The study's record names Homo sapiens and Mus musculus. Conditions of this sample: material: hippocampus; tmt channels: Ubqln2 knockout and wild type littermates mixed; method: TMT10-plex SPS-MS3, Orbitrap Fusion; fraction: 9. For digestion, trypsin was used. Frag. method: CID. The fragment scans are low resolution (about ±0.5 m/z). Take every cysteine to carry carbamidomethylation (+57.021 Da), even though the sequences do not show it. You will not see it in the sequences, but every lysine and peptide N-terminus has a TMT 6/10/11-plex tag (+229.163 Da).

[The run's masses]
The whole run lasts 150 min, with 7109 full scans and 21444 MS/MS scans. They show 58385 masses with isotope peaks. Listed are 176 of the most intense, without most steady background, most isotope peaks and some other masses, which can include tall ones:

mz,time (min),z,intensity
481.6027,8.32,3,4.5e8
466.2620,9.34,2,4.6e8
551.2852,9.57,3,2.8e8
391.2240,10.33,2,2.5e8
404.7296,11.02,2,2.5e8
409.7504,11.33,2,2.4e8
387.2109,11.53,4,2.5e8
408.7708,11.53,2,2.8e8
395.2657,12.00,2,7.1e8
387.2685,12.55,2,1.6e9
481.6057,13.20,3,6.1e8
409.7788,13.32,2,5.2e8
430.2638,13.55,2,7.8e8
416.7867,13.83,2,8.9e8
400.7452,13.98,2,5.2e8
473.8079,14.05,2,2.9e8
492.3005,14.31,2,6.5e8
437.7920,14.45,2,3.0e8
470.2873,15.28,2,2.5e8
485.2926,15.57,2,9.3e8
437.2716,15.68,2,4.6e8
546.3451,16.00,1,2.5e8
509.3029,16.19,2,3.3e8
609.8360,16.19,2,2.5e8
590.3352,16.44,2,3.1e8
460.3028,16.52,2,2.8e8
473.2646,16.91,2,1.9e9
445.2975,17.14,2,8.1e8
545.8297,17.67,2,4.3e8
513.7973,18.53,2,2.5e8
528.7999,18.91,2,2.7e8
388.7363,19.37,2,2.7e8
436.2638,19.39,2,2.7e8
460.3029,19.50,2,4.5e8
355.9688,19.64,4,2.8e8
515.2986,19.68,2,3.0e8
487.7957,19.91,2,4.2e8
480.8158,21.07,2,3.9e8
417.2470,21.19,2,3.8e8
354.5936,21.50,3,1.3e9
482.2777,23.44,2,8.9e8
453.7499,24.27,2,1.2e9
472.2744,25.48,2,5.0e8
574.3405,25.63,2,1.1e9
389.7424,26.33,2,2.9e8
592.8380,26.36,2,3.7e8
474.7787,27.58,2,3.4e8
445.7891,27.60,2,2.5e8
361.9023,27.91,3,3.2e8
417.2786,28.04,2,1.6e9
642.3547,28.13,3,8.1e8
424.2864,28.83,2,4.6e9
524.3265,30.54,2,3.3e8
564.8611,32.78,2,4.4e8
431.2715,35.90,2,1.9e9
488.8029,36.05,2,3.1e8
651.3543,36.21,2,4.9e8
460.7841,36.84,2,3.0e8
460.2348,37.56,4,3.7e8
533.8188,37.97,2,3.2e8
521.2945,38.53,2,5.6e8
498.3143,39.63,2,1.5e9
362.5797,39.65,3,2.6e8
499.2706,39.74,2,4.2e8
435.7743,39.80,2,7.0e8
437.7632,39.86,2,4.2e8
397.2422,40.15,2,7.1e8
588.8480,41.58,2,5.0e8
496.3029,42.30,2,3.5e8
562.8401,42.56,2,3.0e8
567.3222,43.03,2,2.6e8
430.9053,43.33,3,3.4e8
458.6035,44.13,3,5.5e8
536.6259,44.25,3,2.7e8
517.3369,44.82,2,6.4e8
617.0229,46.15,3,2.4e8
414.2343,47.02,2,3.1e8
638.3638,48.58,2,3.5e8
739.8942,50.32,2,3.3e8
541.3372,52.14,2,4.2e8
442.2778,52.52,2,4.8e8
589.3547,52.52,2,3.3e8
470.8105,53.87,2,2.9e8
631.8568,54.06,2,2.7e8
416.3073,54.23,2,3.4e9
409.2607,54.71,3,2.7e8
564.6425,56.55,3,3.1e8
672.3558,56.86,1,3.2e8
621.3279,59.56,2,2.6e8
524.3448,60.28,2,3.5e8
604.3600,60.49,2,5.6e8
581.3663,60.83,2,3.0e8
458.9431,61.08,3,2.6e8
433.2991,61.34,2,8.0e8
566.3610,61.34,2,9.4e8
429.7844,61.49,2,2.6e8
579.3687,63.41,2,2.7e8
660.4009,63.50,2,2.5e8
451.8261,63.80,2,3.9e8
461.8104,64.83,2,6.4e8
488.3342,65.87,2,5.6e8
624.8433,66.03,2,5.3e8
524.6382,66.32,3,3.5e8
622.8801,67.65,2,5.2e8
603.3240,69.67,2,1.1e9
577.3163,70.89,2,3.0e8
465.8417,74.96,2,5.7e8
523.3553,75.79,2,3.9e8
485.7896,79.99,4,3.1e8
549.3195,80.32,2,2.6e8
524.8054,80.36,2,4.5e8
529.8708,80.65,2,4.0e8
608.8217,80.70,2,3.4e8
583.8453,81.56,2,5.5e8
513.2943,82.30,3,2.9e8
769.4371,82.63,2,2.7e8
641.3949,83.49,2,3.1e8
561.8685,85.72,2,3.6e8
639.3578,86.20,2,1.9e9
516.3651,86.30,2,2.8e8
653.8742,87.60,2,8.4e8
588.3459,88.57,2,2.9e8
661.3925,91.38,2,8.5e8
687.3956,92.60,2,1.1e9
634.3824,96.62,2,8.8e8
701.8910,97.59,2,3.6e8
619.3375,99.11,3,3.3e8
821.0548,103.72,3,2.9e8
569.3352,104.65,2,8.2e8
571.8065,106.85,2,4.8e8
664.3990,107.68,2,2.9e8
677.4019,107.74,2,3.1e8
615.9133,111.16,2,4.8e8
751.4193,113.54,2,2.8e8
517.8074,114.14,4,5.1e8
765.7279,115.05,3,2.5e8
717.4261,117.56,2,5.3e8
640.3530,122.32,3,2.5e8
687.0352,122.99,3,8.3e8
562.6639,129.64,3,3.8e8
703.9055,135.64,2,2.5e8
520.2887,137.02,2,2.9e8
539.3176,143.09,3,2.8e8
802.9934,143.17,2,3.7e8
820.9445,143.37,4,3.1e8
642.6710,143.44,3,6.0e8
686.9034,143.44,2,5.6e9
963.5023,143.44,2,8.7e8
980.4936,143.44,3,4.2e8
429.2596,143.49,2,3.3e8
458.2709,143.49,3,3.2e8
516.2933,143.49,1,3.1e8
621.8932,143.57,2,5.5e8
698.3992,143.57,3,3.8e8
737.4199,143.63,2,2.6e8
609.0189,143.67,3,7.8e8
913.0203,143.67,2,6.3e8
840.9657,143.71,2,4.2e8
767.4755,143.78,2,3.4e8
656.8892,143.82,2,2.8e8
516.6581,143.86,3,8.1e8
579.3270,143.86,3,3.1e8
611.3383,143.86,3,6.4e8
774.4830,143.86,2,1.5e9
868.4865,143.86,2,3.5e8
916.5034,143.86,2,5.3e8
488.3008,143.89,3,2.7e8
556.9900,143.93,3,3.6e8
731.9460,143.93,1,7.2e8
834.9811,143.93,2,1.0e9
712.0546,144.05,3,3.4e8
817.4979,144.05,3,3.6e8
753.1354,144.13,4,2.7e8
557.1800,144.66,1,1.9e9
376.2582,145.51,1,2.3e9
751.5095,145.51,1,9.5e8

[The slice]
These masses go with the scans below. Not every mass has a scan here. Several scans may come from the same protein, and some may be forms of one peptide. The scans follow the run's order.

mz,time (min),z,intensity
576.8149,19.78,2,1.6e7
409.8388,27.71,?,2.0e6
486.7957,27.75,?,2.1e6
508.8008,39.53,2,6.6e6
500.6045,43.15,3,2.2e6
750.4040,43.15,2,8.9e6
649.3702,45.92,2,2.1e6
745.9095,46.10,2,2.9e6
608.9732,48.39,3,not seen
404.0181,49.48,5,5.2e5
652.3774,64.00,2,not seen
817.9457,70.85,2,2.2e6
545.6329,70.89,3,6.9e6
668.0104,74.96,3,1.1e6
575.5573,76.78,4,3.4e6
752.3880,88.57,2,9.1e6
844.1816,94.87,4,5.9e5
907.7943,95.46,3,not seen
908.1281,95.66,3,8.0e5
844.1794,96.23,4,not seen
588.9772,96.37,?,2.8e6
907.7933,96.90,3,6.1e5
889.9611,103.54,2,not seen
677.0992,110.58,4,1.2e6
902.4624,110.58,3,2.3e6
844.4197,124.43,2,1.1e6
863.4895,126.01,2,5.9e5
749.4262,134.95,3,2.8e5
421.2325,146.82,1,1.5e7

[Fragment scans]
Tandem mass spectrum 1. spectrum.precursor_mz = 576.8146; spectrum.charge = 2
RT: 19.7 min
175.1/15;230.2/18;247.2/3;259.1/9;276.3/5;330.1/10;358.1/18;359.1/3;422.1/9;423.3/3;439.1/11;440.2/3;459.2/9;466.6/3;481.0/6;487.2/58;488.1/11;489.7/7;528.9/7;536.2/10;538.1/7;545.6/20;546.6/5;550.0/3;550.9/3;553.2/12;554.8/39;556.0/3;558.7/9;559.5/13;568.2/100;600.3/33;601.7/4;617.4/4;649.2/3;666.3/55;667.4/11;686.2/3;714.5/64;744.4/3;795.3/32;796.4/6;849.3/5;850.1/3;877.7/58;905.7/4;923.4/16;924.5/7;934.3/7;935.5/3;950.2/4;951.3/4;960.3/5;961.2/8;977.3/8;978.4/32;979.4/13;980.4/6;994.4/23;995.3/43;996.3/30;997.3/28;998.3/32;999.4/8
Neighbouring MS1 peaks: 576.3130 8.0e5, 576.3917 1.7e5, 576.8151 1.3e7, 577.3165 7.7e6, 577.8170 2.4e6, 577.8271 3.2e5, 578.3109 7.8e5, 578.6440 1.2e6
Peak assignments:
  175.1 y1
  276.3 y2
  439.1 y3
  553.2 y4
  666.3 y5
  795.3 y6
  358.1 b1
  487.2 b2
  600.3 b3
  714.5 b4
  978.4 b6
  259.1 y2-NH3
  422.1 y3-NH3
  536.2 y4-NH3
  649.2 y5-NH3
  330.1 a1
  459.2 a2
  359.1 b1 13C
  423.3 y3-NH3 13C
  440.2 y3 13C
  488.1 b2 13C
  667.4 y5 13C
  796.4 y6 13C
  979.4 b6 13C
Interpretation: QEINYTR
Posterior probability: 99%
Protein: Disks large homolog 2 (Dlg2, Q91XM9)

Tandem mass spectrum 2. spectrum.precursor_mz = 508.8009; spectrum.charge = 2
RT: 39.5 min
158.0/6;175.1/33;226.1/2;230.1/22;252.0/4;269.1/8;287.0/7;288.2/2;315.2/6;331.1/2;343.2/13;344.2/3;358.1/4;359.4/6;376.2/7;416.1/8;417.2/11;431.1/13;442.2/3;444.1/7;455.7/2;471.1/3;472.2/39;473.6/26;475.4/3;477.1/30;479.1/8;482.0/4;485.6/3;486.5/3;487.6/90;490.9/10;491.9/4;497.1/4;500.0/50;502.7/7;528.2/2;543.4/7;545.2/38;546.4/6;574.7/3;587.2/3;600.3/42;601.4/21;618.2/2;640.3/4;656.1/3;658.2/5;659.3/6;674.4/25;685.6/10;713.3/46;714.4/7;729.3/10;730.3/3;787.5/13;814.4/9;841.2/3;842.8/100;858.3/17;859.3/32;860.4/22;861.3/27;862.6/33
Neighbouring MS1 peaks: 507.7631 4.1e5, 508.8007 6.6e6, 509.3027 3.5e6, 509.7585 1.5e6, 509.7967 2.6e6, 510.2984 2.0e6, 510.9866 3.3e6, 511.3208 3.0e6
Peak assignments:
  175.1 y1
  472.2 y4
  416.1 b2
  545.2 b3
  729.3 b5
  158.0 y1-NH3
  331.1 a1
  814.4 a6
  500.0 parent-H2O^2
  546.4 b3 13C
  730.3 b5 13C
Interpretation: EGEIALR
Posterior probability: 55%
Also possible: IEAGIER [20%]
Another sequence also explains some of the peaks.
Protein: Acyl-coenzyme A synthetase ACSM4, mitochondrial (Acsm4, Q80W40), if the peptide is right

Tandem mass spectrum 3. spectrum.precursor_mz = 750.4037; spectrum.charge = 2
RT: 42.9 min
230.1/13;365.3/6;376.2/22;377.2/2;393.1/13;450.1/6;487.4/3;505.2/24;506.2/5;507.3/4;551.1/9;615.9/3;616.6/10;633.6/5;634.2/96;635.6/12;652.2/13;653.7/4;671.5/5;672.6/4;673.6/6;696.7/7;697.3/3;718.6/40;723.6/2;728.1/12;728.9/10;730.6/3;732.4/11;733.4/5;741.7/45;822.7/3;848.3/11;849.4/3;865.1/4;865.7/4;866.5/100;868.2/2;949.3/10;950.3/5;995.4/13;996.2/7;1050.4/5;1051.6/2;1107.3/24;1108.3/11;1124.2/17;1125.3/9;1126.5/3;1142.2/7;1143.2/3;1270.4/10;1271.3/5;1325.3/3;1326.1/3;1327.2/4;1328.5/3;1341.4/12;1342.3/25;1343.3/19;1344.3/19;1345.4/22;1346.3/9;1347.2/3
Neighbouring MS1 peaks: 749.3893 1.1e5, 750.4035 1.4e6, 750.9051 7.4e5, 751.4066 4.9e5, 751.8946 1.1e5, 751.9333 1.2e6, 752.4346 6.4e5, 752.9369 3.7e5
Peak assignments:
  376.2 y1
  505.2 y2
  634.2 y3
  848.3 y5
  949.3 y6
  1050.4 y7
  393.1 b1
  450.1 b2
  551.1 b3
  652.2 b4
  995.4 b7
  1107.3 y8 or b8-NH3
  741.7 parent-H2O^2
  377.2 y1 13C
  506.2 y2 13C
  849.4 y5 13C
  950.3 y6 13C
  996.2 b7 13C
Interpretation: YGTTVDEEK
Posterior probability: 99%
Protein: Teneurin-4 (Tenm4, Q3UHK6)

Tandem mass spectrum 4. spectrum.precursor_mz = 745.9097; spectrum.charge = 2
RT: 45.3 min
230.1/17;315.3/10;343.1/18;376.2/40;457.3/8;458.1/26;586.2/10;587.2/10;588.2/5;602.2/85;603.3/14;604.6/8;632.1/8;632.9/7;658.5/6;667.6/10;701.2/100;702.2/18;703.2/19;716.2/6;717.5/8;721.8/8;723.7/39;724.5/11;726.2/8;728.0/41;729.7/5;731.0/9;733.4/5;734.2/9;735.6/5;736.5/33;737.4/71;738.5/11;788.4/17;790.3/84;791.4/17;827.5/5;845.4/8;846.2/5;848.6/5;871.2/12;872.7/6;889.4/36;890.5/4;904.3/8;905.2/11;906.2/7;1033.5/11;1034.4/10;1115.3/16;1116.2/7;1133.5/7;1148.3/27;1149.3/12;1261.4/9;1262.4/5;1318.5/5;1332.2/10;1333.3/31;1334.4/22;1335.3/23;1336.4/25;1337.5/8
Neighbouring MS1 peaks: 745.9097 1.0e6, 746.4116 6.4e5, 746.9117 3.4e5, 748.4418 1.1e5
Peak assignments:
  376.2 y1
  602.2 y3
  703.2 y4
  790.3 y5
  905.2 y6
  1148.3 y8
  343.1 b1
  457.3 b2
  586.2 b3
  701.2 b4
  788.4 b5
  889.4 b6
  1115.3 b8
  315.3 a1
  736.5 parent-H2O^2
  603.3 y3 13C
  702.2 b4 13C
  791.4 y5 13C
  890.5 b6 13C
  906.2 y6 13C
  1116.2 b8 13C
  1149.3 y8 13C
Interpretation: LNEN(+0.98)STPEK
Posterior probability: 50%
Also possible: LN(+0.98)ENSTPEK [45%]
Localization is not certain.
Protein: Sodium channel protein type 2 subunit alpha (Scn2a, B1AWN6)

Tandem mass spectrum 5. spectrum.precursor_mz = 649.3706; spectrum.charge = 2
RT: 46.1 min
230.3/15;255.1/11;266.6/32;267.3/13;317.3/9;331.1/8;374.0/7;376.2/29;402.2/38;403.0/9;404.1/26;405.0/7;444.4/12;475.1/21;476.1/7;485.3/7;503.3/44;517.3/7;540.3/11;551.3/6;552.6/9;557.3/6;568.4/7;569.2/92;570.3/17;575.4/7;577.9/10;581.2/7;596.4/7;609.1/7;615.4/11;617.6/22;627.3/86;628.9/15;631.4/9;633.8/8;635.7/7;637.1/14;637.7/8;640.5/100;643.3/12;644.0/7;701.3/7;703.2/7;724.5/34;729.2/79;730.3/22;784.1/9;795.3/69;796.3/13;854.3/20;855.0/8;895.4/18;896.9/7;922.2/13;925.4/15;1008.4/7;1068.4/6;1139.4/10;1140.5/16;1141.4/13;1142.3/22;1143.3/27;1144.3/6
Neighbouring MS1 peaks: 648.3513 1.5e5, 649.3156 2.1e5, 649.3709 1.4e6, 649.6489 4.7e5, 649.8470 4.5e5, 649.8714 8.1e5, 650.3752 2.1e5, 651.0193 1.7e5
Peak assignments:
  569.2 y5
  795.3 y7
  404.1 b2
  503.3 b3
  729.2 b5
  925.4 b7
  255.1 y2-NH3
  551.3 y5-H2O
  1008.4 b8-H2O
  376.2 a2
  475.1 a3
  701.3 a5
  640.5 parent-H2O^2
  405.0 b2 13C
  570.3 y5 13C
  730.3 b5 13C
  796.3 y7 13C
Interpretation: SSVPEPVTPR
Posterior probability: 95%
Protein: Potassium/sodium hyperpolarization-activated cyclic nucleotide-gated channel 3 (Hcn3, O88705)

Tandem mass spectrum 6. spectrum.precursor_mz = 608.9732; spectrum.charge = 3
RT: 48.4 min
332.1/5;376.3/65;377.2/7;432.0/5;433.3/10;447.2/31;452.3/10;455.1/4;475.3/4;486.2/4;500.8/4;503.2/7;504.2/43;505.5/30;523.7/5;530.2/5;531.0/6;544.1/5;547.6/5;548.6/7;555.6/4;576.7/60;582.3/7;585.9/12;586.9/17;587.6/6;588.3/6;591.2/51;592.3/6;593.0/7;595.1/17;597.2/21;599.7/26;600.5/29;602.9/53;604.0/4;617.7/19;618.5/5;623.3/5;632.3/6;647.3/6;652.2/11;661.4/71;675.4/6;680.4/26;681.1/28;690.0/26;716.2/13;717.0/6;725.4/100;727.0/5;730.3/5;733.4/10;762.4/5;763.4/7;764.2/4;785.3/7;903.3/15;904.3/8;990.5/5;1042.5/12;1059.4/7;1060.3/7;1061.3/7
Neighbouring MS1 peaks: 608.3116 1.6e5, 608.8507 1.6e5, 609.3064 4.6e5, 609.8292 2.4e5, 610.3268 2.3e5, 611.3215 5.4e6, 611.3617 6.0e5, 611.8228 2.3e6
Peak assignments:
  376.3 y1
  447.2 y2
  504.2 y3
  591.2 y4
  903.3 b6
  452.3 b6^2
  990.5 b7
  617.7 b9^2
  661.4 b10^2
  690.0 b11^2
  725.4 b12^2
  486.2 y3-H2O
  602.9 parent-H2O^3
  592.3 y4 13C
  904.3 b6 13C
Interpretation: FQPDGESDESGAK
Posterior probability: 99%
Protein: Pumilio homolog 3 (Pum3, Q8BKS9)

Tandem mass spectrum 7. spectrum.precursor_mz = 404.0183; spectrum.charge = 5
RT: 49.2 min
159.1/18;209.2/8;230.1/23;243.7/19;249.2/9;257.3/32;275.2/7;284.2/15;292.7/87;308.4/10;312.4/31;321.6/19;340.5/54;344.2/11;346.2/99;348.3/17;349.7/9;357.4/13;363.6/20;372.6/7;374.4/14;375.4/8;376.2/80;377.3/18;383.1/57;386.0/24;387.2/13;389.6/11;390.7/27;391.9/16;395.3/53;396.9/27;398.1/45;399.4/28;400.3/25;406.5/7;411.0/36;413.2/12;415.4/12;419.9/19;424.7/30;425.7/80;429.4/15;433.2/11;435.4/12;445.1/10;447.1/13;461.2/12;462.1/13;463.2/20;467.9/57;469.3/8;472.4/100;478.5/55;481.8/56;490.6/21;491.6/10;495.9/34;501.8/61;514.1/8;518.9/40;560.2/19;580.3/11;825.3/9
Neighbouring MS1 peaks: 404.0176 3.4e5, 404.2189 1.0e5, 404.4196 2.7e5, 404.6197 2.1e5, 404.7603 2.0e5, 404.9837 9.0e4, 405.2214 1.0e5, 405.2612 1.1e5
Peak assignments:
  376.2 y1
  292.7 y3^2
  357.4 y4^2
  425.7 y5^2
  518.9 y6^2
  467.9 y9^3
  514.1 b2
  308.4 b3^2
  372.6 b4^2
  490.6 b6^2
  478.5 b9^3
  159.1 immonium W
Interpretation: FHTEVHWHEAHK
Posterior probability: 99%
Protein: Alpha-mannosidase 2C1 (Man2c1, Q91W89)

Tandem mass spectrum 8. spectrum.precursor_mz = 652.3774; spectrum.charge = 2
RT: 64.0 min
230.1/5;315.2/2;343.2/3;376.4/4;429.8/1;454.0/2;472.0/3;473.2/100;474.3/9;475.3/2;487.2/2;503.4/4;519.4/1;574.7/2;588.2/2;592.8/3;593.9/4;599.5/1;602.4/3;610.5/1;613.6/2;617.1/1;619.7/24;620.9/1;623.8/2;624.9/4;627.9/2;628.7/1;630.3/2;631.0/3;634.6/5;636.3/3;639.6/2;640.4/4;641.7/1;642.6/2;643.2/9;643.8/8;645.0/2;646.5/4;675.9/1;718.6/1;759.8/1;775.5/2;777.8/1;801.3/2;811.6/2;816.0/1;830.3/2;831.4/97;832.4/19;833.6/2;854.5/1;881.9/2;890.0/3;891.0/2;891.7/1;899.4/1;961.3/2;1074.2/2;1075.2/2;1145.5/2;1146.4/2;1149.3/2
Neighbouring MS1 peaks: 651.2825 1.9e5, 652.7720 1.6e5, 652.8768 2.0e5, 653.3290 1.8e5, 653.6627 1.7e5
Peak assignments:
  376.4 y1
  473.2 y2
  343.2 b1
  503.4 b2
  602.4 b3
  831.4 b5
  315.2 a1
  643.2 parent-H2O^2
  474.3 y2 13C
  832.4 b5 13C
Interpretation: LCVNDPK
Posterior probability: 90%
Protein: Plexin-A1 (Plxna1, P70206)

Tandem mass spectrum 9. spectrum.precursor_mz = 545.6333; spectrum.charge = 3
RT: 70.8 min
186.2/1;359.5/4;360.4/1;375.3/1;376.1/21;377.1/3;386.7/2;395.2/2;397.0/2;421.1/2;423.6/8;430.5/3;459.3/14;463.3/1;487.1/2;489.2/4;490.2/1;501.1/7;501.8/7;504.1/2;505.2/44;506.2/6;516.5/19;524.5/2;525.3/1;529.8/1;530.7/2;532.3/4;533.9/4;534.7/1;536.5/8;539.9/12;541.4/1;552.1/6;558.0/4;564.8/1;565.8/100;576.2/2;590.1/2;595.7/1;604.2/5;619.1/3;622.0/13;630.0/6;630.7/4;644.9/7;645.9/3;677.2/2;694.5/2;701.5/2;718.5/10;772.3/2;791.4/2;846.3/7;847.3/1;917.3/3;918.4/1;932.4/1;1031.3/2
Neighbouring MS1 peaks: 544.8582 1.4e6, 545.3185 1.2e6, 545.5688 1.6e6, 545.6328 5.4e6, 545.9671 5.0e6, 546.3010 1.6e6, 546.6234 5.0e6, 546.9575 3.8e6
Peak assignments:
  376.1 y1
  505.2 y2
  604.2 y3
  718.5 y4
  395.2 y5^2
  619.1 b3
  846.3 b5
  423.6 b5^2
  1031.3 b7
  516.5 b7^2
  565.8 b8^2
  459.3 y6^2 or b6^2
  539.9 parent-H2O^3
  377.1 y1 13C
  506.2 y2 13C
  847.3 b5 13C
Interpretation: EMEVQANVEK
Posterior probability: 99%
Protein: Plexin-A1 (Plxna1, P70206)

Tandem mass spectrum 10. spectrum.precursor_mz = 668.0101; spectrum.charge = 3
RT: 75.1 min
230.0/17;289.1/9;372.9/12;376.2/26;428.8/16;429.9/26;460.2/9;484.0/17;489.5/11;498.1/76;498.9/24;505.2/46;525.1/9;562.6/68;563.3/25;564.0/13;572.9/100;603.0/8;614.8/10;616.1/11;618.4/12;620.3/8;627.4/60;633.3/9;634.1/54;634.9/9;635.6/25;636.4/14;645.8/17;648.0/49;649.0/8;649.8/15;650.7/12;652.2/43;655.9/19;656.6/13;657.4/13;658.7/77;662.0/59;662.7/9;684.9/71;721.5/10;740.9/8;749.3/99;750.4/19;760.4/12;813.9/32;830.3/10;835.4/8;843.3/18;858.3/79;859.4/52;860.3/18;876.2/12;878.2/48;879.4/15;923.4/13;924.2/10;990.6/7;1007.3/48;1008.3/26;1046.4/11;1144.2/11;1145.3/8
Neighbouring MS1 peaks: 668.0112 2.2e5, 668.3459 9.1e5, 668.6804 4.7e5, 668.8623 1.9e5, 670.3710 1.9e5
Peak assignments:
  376.2 y1
  505.2 y2
  634.1 y3
  749.3 y4
  878.2 y5
  1007.3 y6
  572.9 y7^2
  843.3 y12^2
  858.3 b6
  429.9 b6^2
  498.1 b7^2
  627.4 b9^2
  684.9 b10^2
  813.9 b12^2
  618.4 b9-H2O^2
  289.1 a1
  562.6 b8^2 or y12^3
  662.0 parent-H2O^3
  750.4 y4 13C
  859.4 b6 13C
  879.4 y5 13C
  1008.3 y6 13C
Interpretation: SPSFPIHEEDEEK
Posterior probability: 99%
Protein: E3 ubiquitin-protein ligase MGRN1 (Mgrn1, Q9D074)

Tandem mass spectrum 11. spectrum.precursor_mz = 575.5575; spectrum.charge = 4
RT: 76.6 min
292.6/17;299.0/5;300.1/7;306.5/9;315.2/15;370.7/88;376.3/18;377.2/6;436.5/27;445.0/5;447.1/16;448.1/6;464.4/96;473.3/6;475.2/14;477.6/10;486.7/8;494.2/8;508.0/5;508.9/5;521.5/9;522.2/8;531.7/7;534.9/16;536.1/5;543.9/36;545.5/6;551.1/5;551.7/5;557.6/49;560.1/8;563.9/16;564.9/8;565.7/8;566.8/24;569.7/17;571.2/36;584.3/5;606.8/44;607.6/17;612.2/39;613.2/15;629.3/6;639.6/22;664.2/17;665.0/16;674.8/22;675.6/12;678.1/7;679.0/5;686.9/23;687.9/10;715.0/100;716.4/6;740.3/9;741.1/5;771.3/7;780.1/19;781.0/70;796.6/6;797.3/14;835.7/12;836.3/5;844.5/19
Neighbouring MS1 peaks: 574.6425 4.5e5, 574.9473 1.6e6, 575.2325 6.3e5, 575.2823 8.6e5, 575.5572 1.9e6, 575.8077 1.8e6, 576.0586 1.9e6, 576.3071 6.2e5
Peak assignments:
  473.3 y4
  464.4 y6^2
  606.8 y9^2
  715.0 y11^2
  844.5 y13^2
  475.2 b2
  612.2 b3
  740.3 b4
  370.7 b4^2
  436.5 b5^2
  629.3 b9^2
  686.9 b10^2
  584.3 a3
  571.2 parent-H2O^4
  613.2 b3 13C
  741.1 b4 13C
Interpretation: NMHQMTDGLDKPGQIR
Posterior probability: 99%
Protein: Sodium- and chloride-dependent GABA transporter 1 (Slc6a1, P31648)

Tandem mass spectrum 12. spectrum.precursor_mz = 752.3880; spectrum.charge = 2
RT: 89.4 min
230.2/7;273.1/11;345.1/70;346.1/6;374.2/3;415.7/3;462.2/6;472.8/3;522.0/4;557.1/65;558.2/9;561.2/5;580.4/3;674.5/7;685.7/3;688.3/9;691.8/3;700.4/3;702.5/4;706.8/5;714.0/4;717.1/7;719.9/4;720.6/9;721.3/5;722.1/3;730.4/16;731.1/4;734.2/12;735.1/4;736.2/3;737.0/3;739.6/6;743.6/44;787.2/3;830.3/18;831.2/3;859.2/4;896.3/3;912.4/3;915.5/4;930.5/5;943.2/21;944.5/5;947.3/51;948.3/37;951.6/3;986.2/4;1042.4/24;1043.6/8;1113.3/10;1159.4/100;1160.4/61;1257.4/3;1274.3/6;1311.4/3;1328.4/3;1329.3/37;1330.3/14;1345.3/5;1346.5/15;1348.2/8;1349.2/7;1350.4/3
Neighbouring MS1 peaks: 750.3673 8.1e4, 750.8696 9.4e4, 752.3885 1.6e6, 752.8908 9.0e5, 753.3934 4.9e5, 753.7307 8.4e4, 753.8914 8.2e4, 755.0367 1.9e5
Peak assignments:
  462.2 y4
  561.2 y5
  787.2 y7
  947.3 y8
  1159.4 y10
  345.1 b1
  557.1 b3
  717.1 b4
  830.3 b5
  943.2 b6
  1042.4 b7
  1113.3 b8
  1329.3 b10
  273.1 y2-NH3
  1311.4 b10-H2O
  743.6 parent-H2O^2
  558.2 b3 13C
  831.2 b5 13C
  948.3 y8 13C
  1043.6 b7 13C
  1160.4 y10 13C
  1330.3 b10 13C
Interpretation: DPDCLLVATDR
Posterior probability: 99%
Protein: Chronophin (Pdxp, P60487)

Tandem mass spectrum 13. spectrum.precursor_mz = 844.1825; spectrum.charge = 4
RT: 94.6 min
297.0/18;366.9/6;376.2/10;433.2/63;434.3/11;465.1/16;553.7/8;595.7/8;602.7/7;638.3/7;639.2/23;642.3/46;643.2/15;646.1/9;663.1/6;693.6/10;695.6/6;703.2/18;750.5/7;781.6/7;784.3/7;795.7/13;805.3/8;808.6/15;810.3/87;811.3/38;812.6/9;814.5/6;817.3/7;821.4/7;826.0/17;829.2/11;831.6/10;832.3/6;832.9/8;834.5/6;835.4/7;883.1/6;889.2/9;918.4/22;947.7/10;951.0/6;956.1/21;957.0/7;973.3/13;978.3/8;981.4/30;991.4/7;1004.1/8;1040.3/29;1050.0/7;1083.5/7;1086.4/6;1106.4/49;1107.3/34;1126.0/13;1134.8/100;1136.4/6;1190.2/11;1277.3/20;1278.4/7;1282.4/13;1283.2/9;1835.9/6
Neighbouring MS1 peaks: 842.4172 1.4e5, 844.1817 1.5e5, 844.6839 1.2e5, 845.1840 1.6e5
Peak assignments:
  376.2 y1
  433.2 y2
  646.1 y5
  703.2 y6
  889.2 y8
  595.7 y11^2
  1277.3 y12
  639.2 y12^2
  831.6 y16^2
  1086.4 y22^2
  1134.8 y23^2
  1282.4 y26^2
  642.3 b4
  810.3 b6
  978.3 b8
  1106.4 b9
  553.7 b9^2
  956.1 b18^2
  1083.5 b21-H2O^2
  1126.0 y23-NH3^2 or y23-H2O^2
  1190.2 y11 or y24-NH3^2
  434.3 y2 13C
  643.2 b4 13C
  811.3 b6 13C
  1107.3 b9 13C
  1278.4 y12 13C
Interpretation: GNLQPAPAQPPGDPAAQASVSN(+0.98)GEDAGGGVGK
Posterior probability: 85%
Protein: Ubiquitin domain-containing protein UBFD1 (Ubfd1, Q78JW9)

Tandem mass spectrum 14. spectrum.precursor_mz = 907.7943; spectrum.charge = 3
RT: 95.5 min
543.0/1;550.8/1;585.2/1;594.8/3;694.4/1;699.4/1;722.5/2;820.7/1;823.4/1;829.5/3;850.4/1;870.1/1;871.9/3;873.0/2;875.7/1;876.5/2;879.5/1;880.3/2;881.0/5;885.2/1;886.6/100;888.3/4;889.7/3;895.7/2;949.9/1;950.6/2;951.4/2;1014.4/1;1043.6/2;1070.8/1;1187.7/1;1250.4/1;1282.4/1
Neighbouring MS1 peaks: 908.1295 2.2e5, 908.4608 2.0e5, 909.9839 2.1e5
Peak assignments:
  594.8 b9^2
  829.5 b14^2
Interpretation: TARPFGIQSPGTSQIEQSPM(+15.99)MGR
Posterior probability: 45%
Also possible: TARPFGIQSPGTSQIEQSPMM(+15.99)GR [45%]
Localization is not certain.
Protein: Synaptopodin (Synpo, Q8CC35)

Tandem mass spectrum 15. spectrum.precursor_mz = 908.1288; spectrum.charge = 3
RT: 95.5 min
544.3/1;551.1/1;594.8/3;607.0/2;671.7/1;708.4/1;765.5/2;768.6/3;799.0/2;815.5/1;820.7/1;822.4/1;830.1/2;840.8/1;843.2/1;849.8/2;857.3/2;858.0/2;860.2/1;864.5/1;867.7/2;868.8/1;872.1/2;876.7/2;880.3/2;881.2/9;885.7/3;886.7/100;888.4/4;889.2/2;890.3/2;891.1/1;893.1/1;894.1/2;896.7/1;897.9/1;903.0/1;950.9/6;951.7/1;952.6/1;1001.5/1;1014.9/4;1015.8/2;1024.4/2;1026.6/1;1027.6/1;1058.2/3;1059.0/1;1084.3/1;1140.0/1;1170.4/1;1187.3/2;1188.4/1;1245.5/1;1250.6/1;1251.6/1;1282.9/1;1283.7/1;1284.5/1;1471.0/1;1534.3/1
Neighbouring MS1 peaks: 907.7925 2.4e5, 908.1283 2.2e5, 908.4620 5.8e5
Peak assignments:
  607.0 y5
  950.9 b16^2
  1014.9 b17^2
  1058.2 b18^2
Interpretation: TARPFGIQSPGTSQIEQSPMM(+15.99)GR isolated at M+1
Posterior probability: 35%
Also possible: TARPFGIQSPGTSQIEQSPM(+15.99)MGR isolated at M+1 [30%]
Localization is not certain.
Protein: Synaptopodin (Synpo, Q8CC35), if the peptide is right

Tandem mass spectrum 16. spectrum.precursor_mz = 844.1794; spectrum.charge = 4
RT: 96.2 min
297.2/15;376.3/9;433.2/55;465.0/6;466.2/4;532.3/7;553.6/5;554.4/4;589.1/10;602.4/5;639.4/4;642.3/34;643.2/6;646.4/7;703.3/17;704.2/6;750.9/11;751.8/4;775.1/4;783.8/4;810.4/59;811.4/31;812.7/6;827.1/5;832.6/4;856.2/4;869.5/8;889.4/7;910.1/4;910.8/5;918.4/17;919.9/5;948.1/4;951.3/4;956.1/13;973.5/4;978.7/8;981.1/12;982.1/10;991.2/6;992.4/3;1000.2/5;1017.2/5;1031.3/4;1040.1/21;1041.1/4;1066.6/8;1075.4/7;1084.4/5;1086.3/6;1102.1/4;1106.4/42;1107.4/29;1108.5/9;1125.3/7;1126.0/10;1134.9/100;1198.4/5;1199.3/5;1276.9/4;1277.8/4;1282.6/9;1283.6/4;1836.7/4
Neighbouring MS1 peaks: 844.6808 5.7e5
The same precursor as scan 13, but 2 min later. Shared peaks include scan 13's y1, y2, y5, y6, y8, y12^2, y22^2 and y23^2.
Peak assignments:
  376.3 y1
  433.2 y2
  532.3 y3
  589.1 y4
  646.4 y5
  703.3 y6
  889.4 y8
  1075.4 y10
  639.4 y12^2
  951.3 y19^2
  1086.3 y22^2
  1134.9 y23^2
  1198.4 y24^2
  642.3 b4
  810.4 b6
  978.7 b8
  1106.4 b9
  956.1 b18^2
  1040.1 b20-H2O^2
  1126.0 y23-NH3^2 or y23-H2O^2
  1282.6 b11-H2O or y26^2
  643.2 b4 13C
  704.2 y6 13C
  811.4 b6 13C
  1107.4 b9 13C
Interpretation: GNLQPAPAQPPGDPAAQASVSN(+0.98)GEDAGGGVGK
Posterior probability: 85%
Protein: Ubiquitin domain-containing protein UBFD1 (Ubfd1, Q78JW9)

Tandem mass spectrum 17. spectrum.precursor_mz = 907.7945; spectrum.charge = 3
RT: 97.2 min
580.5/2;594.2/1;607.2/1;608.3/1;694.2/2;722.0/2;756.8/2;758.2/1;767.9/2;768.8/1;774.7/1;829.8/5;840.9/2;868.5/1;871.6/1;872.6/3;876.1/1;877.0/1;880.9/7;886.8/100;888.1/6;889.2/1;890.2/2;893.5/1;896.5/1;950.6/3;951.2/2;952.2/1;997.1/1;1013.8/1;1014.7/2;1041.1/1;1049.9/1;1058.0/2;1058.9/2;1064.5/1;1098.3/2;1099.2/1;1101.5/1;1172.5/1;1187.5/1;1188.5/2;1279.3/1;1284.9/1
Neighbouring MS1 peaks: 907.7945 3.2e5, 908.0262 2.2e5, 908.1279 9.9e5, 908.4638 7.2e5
Peak assignments:
  951.2 y8
  829.8 b14^2
  950.6 b16^2
  1014.7 b17^2
  1058.0 b18^2
  952.2 y8 13C
Interpretation: TARPFGIQSPGTSQIEQSPMM(+15.99)GR
Posterior probability: 50%
Also possible: TARPFGIQSPGTSQIEQSPM(+15.99)MGR [40%]
Localization is not certain.
Protein: Synaptopodin (Synpo, Q8CC35)

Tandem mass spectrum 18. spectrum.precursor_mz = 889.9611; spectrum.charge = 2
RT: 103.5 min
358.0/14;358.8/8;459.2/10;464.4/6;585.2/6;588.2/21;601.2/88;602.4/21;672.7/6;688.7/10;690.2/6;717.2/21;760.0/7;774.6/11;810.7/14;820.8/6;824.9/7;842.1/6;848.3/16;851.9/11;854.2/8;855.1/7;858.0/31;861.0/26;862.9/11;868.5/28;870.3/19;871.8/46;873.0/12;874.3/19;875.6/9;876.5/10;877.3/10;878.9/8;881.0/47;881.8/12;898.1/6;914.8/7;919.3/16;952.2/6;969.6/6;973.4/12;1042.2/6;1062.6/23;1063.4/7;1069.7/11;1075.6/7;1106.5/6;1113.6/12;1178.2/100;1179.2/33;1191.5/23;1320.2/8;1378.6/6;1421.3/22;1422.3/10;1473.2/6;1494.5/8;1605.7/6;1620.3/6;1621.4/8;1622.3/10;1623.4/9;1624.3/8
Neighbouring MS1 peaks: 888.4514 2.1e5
Peak assignments:
  601.2 y5
  1062.6 y10
  1191.5 y11
  358.0 b1
  459.2 b2
  588.2 b3
  717.2 b4
  848.3 b5
  919.3 b6
  1063.4 b8
  1178.2 b9
  1378.6 b11
  881.0 parent-H2O^2
  602.4 y5 13C
  1179.2 b9 13C
Interpretation: QTEEMASGDLSLIR
Posterior probability: 99%
Protein: Baculoviral IAP repeat-containing protein 2 (Birc2, Q62210)

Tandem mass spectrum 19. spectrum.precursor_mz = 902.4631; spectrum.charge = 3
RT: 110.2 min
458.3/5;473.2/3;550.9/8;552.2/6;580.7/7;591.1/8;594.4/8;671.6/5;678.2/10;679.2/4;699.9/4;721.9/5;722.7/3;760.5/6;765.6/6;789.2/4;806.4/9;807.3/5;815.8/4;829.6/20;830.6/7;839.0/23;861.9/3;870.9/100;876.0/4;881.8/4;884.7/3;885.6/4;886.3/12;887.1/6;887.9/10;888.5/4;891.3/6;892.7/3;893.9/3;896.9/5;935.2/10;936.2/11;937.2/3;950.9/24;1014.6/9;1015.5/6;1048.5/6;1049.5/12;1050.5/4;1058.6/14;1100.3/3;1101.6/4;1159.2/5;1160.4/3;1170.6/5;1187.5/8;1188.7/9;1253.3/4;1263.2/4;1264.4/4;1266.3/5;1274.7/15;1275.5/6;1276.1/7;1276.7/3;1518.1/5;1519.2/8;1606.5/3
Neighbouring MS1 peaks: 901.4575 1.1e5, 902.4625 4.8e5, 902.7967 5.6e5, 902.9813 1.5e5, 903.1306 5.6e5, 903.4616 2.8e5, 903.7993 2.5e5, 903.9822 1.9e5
Peak assignments:
  591.1 y5
  678.2 y6
  806.4 y7
  935.2 y8
  1048.5 y9
  550.9 b8^2
  1187.5 b9
  721.9 b12^2
  829.6 b14^2
  886.3 b15^2
  950.9 b16^2
  1014.6 b17^2
  1266.3 b22^2
  789.2 y7-NH3
  1170.6 b9-NH3
  1049.5 b18-NH3^2 or b18-H2O^2
  679.2 y6 13C
  807.3 y7 13C
Interpretation: TARPFGIQSPGTSQIEQSPMMGR
Posterior probability: 99%
Protein: Synaptopodin (Synpo, Q8CC35)

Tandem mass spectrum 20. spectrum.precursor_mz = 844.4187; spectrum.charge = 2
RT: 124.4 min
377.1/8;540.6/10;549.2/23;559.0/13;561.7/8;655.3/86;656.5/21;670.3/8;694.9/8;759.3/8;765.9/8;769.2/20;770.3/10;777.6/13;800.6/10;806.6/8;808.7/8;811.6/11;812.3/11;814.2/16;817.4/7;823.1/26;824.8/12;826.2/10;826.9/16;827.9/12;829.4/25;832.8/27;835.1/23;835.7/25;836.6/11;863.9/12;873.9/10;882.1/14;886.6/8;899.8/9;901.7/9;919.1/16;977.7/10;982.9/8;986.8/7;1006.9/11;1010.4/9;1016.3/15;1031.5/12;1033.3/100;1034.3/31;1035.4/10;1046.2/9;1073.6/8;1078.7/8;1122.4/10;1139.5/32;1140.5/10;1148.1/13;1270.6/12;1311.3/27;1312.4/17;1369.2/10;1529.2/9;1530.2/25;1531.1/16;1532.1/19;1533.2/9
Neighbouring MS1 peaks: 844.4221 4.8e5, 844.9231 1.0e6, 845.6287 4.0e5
Peak assignments:
  549.2 y5
  919.1 y8
  1033.3 y9
  1148.1 y10
  1311.3 y11
  377.1 b1
  655.3 b3
  769.2 b4
  882.1 b5
  1010.4 b6
  1139.5 b7
  1016.3 y9-NH3
  1122.4 b7-NH3
  835.1 parent-H2O^2
  656.5 b3 13C
  770.3 b4 13C
  1034.3 y9 13C
  1140.5 b7 13C
  1312.4 y11 13C
Interpretation: FYDNIQEMVGSR
Posterior probability: 99%
Protein: Sodium- and chloride-dependent GABA transporter 1 (Slc6a1, P31648)

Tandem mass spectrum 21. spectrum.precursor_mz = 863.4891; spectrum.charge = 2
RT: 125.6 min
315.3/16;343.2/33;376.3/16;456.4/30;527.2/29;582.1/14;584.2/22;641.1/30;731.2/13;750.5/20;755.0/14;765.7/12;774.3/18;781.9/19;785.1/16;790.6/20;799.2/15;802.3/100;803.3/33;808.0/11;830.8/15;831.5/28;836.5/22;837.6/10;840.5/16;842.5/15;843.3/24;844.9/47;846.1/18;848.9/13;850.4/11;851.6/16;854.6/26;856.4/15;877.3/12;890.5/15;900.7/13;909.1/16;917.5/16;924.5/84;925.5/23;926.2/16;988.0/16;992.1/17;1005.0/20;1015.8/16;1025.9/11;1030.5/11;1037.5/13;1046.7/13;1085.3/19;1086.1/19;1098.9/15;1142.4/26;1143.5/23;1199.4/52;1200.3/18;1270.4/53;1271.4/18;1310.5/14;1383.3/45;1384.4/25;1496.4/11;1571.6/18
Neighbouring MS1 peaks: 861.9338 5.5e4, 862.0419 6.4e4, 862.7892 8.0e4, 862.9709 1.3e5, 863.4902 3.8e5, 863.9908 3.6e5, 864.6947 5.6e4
Peak assignments:
  802.3 y7
  917.5 y8
  1085.3 y10
  1142.4 y11
  1199.4 y12
  1270.4 y13
  1383.3 y14
  343.2 b1
  456.4 b2
  527.2 b3
  584.2 b4
  641.1 b5
  924.5 b8
  1037.5 b9
  1310.5 b12
  854.6 parent-H2O^2
  803.3 y7 13C
  925.5 b8 13C
  1143.5 y11 13C
  1200.3 y12 13C
  1271.4 y13 13C
  1384.4 y14 13C
Interpretation: ILAGGPADLSGELQR
Posterior probability: 99%
Protein: Disks large homolog 2 (Dlg2, Q91XM9)

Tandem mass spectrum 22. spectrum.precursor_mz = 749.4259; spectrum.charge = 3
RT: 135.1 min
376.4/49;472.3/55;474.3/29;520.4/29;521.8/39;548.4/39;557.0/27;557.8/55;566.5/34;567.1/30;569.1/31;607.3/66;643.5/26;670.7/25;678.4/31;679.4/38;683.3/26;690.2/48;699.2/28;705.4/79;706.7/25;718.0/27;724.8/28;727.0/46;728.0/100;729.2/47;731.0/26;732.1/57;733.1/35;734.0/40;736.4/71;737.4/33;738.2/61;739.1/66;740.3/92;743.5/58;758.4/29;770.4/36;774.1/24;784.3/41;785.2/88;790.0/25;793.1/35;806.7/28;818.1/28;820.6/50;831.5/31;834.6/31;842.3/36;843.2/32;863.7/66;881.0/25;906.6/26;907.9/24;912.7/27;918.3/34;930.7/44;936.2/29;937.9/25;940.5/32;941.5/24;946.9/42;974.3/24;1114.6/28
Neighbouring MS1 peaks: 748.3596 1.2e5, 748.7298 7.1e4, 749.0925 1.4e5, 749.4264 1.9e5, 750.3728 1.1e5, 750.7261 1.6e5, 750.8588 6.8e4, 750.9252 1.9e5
Peak assignments:
  376.4 y1
  520.4 y3
  607.3 y4
  678.4 y5
  906.6 y7
  567.1 y9^2
  930.7 y16^2
  472.3 b6^2
  521.8 b7^2
  670.7 b10^2
  727.0 b11^2
  784.3 b12^2
  863.7 b14^2
  718.0 b11-H2O^2
Interpretation: RPLFAEVAPELDASGSK isolated at M+1
Posterior probability: 99%
Protein: Melanoma-associated antigen E1 (Magee1, Q6PCZ4)

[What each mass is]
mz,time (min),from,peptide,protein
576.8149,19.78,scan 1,QEINYTR,Dlg2
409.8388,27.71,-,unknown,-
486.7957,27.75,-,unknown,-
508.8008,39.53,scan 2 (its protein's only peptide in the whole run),EGEIALR (uncertain),"Acsm4, if the peptide is right (rests on one peptide)"
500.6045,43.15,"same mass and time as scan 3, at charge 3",YGTTVDEEK,Tenm4
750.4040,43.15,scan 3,YGTTVDEEK,Tenm4
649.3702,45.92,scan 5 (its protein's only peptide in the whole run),SSVPEPVTPR,Hcn3 (rests on one peptide)
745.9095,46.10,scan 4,LNEN(+0.98)STPEK (site uncertain),Scn2a
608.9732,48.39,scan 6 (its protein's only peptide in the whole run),FQPDGESDESGAK,Pum3 (rests on one peptide)
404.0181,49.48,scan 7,FHTEVHWHEAHK,Man2c1
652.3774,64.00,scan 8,LCVNDPK,Plxna1
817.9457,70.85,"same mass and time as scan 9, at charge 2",EMEVQANVEK,Plxna1
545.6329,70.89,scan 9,EMEVQANVEK,Plxna1
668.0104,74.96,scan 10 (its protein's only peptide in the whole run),SPSFPIHEEDEEK,Mgrn1 (rests on one peptide)
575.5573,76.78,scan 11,NMHQMTDGLDKPGQIR,Slc6a1
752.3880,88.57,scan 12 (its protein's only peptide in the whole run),DPDCLLVATDR,Pdxp (rests on one peptide)
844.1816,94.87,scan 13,GNLQPAPAQPPGDPAAQASVSN(+0.98)GEDAGGGVGK,Ubfd1
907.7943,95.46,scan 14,TARPFGIQSPGTSQIEQSPM(+15.99)MGR (site uncertain),Synpo
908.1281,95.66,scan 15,TARPFGIQSPGTSQIEQSPMM(+15.99)GR isolated at M+1 (only a guess),"Synpo, if the peptide is right"
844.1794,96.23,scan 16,GNLQPAPAQPPGDPAAQASVSN(+0.98)GEDAGGGVGK,Ubfd1
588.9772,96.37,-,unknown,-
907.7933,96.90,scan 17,TARPFGIQSPGTSQIEQSPMM(+15.99)GR (site uncertain),Synpo
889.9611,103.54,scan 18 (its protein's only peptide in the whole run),QTEEMASGDLSLIR,Birc2 (rests on one peptide)
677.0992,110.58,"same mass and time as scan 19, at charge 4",TARPFGIQSPGTSQIEQSPMMGR,Synpo
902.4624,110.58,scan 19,TARPFGIQSPGTSQIEQSPMMGR,Synpo
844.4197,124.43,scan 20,FYDNIQEMVGSR,Slc6a1
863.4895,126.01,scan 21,ILAGGPADLSGELQR,Dlg2
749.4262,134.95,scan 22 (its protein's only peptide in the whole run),RPLFAEVAPELDASGSK isolated at M+1,Magee1 (rests on one peptide)
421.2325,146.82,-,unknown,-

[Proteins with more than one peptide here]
- Scans 1 and 21: 2 peptides of Disks large homolog 2 (Dlg2, Q91XM9). These scans cover residues 449-463 and 657-663 of its 852 residues.
- Scans 8 and 9: 2 peptides of Plexin-A1 (Plxna1, P70206). These scans cover residues 283-289 and 1342-1351 of its 1894 residues.
- Scans 11 and 20: 2 peptides of Sodium- and chloride-dependent GABA transporter 1 (Slc6a1, P31648). These scans cover residues 196-211 and 480-491 of its 599 residues.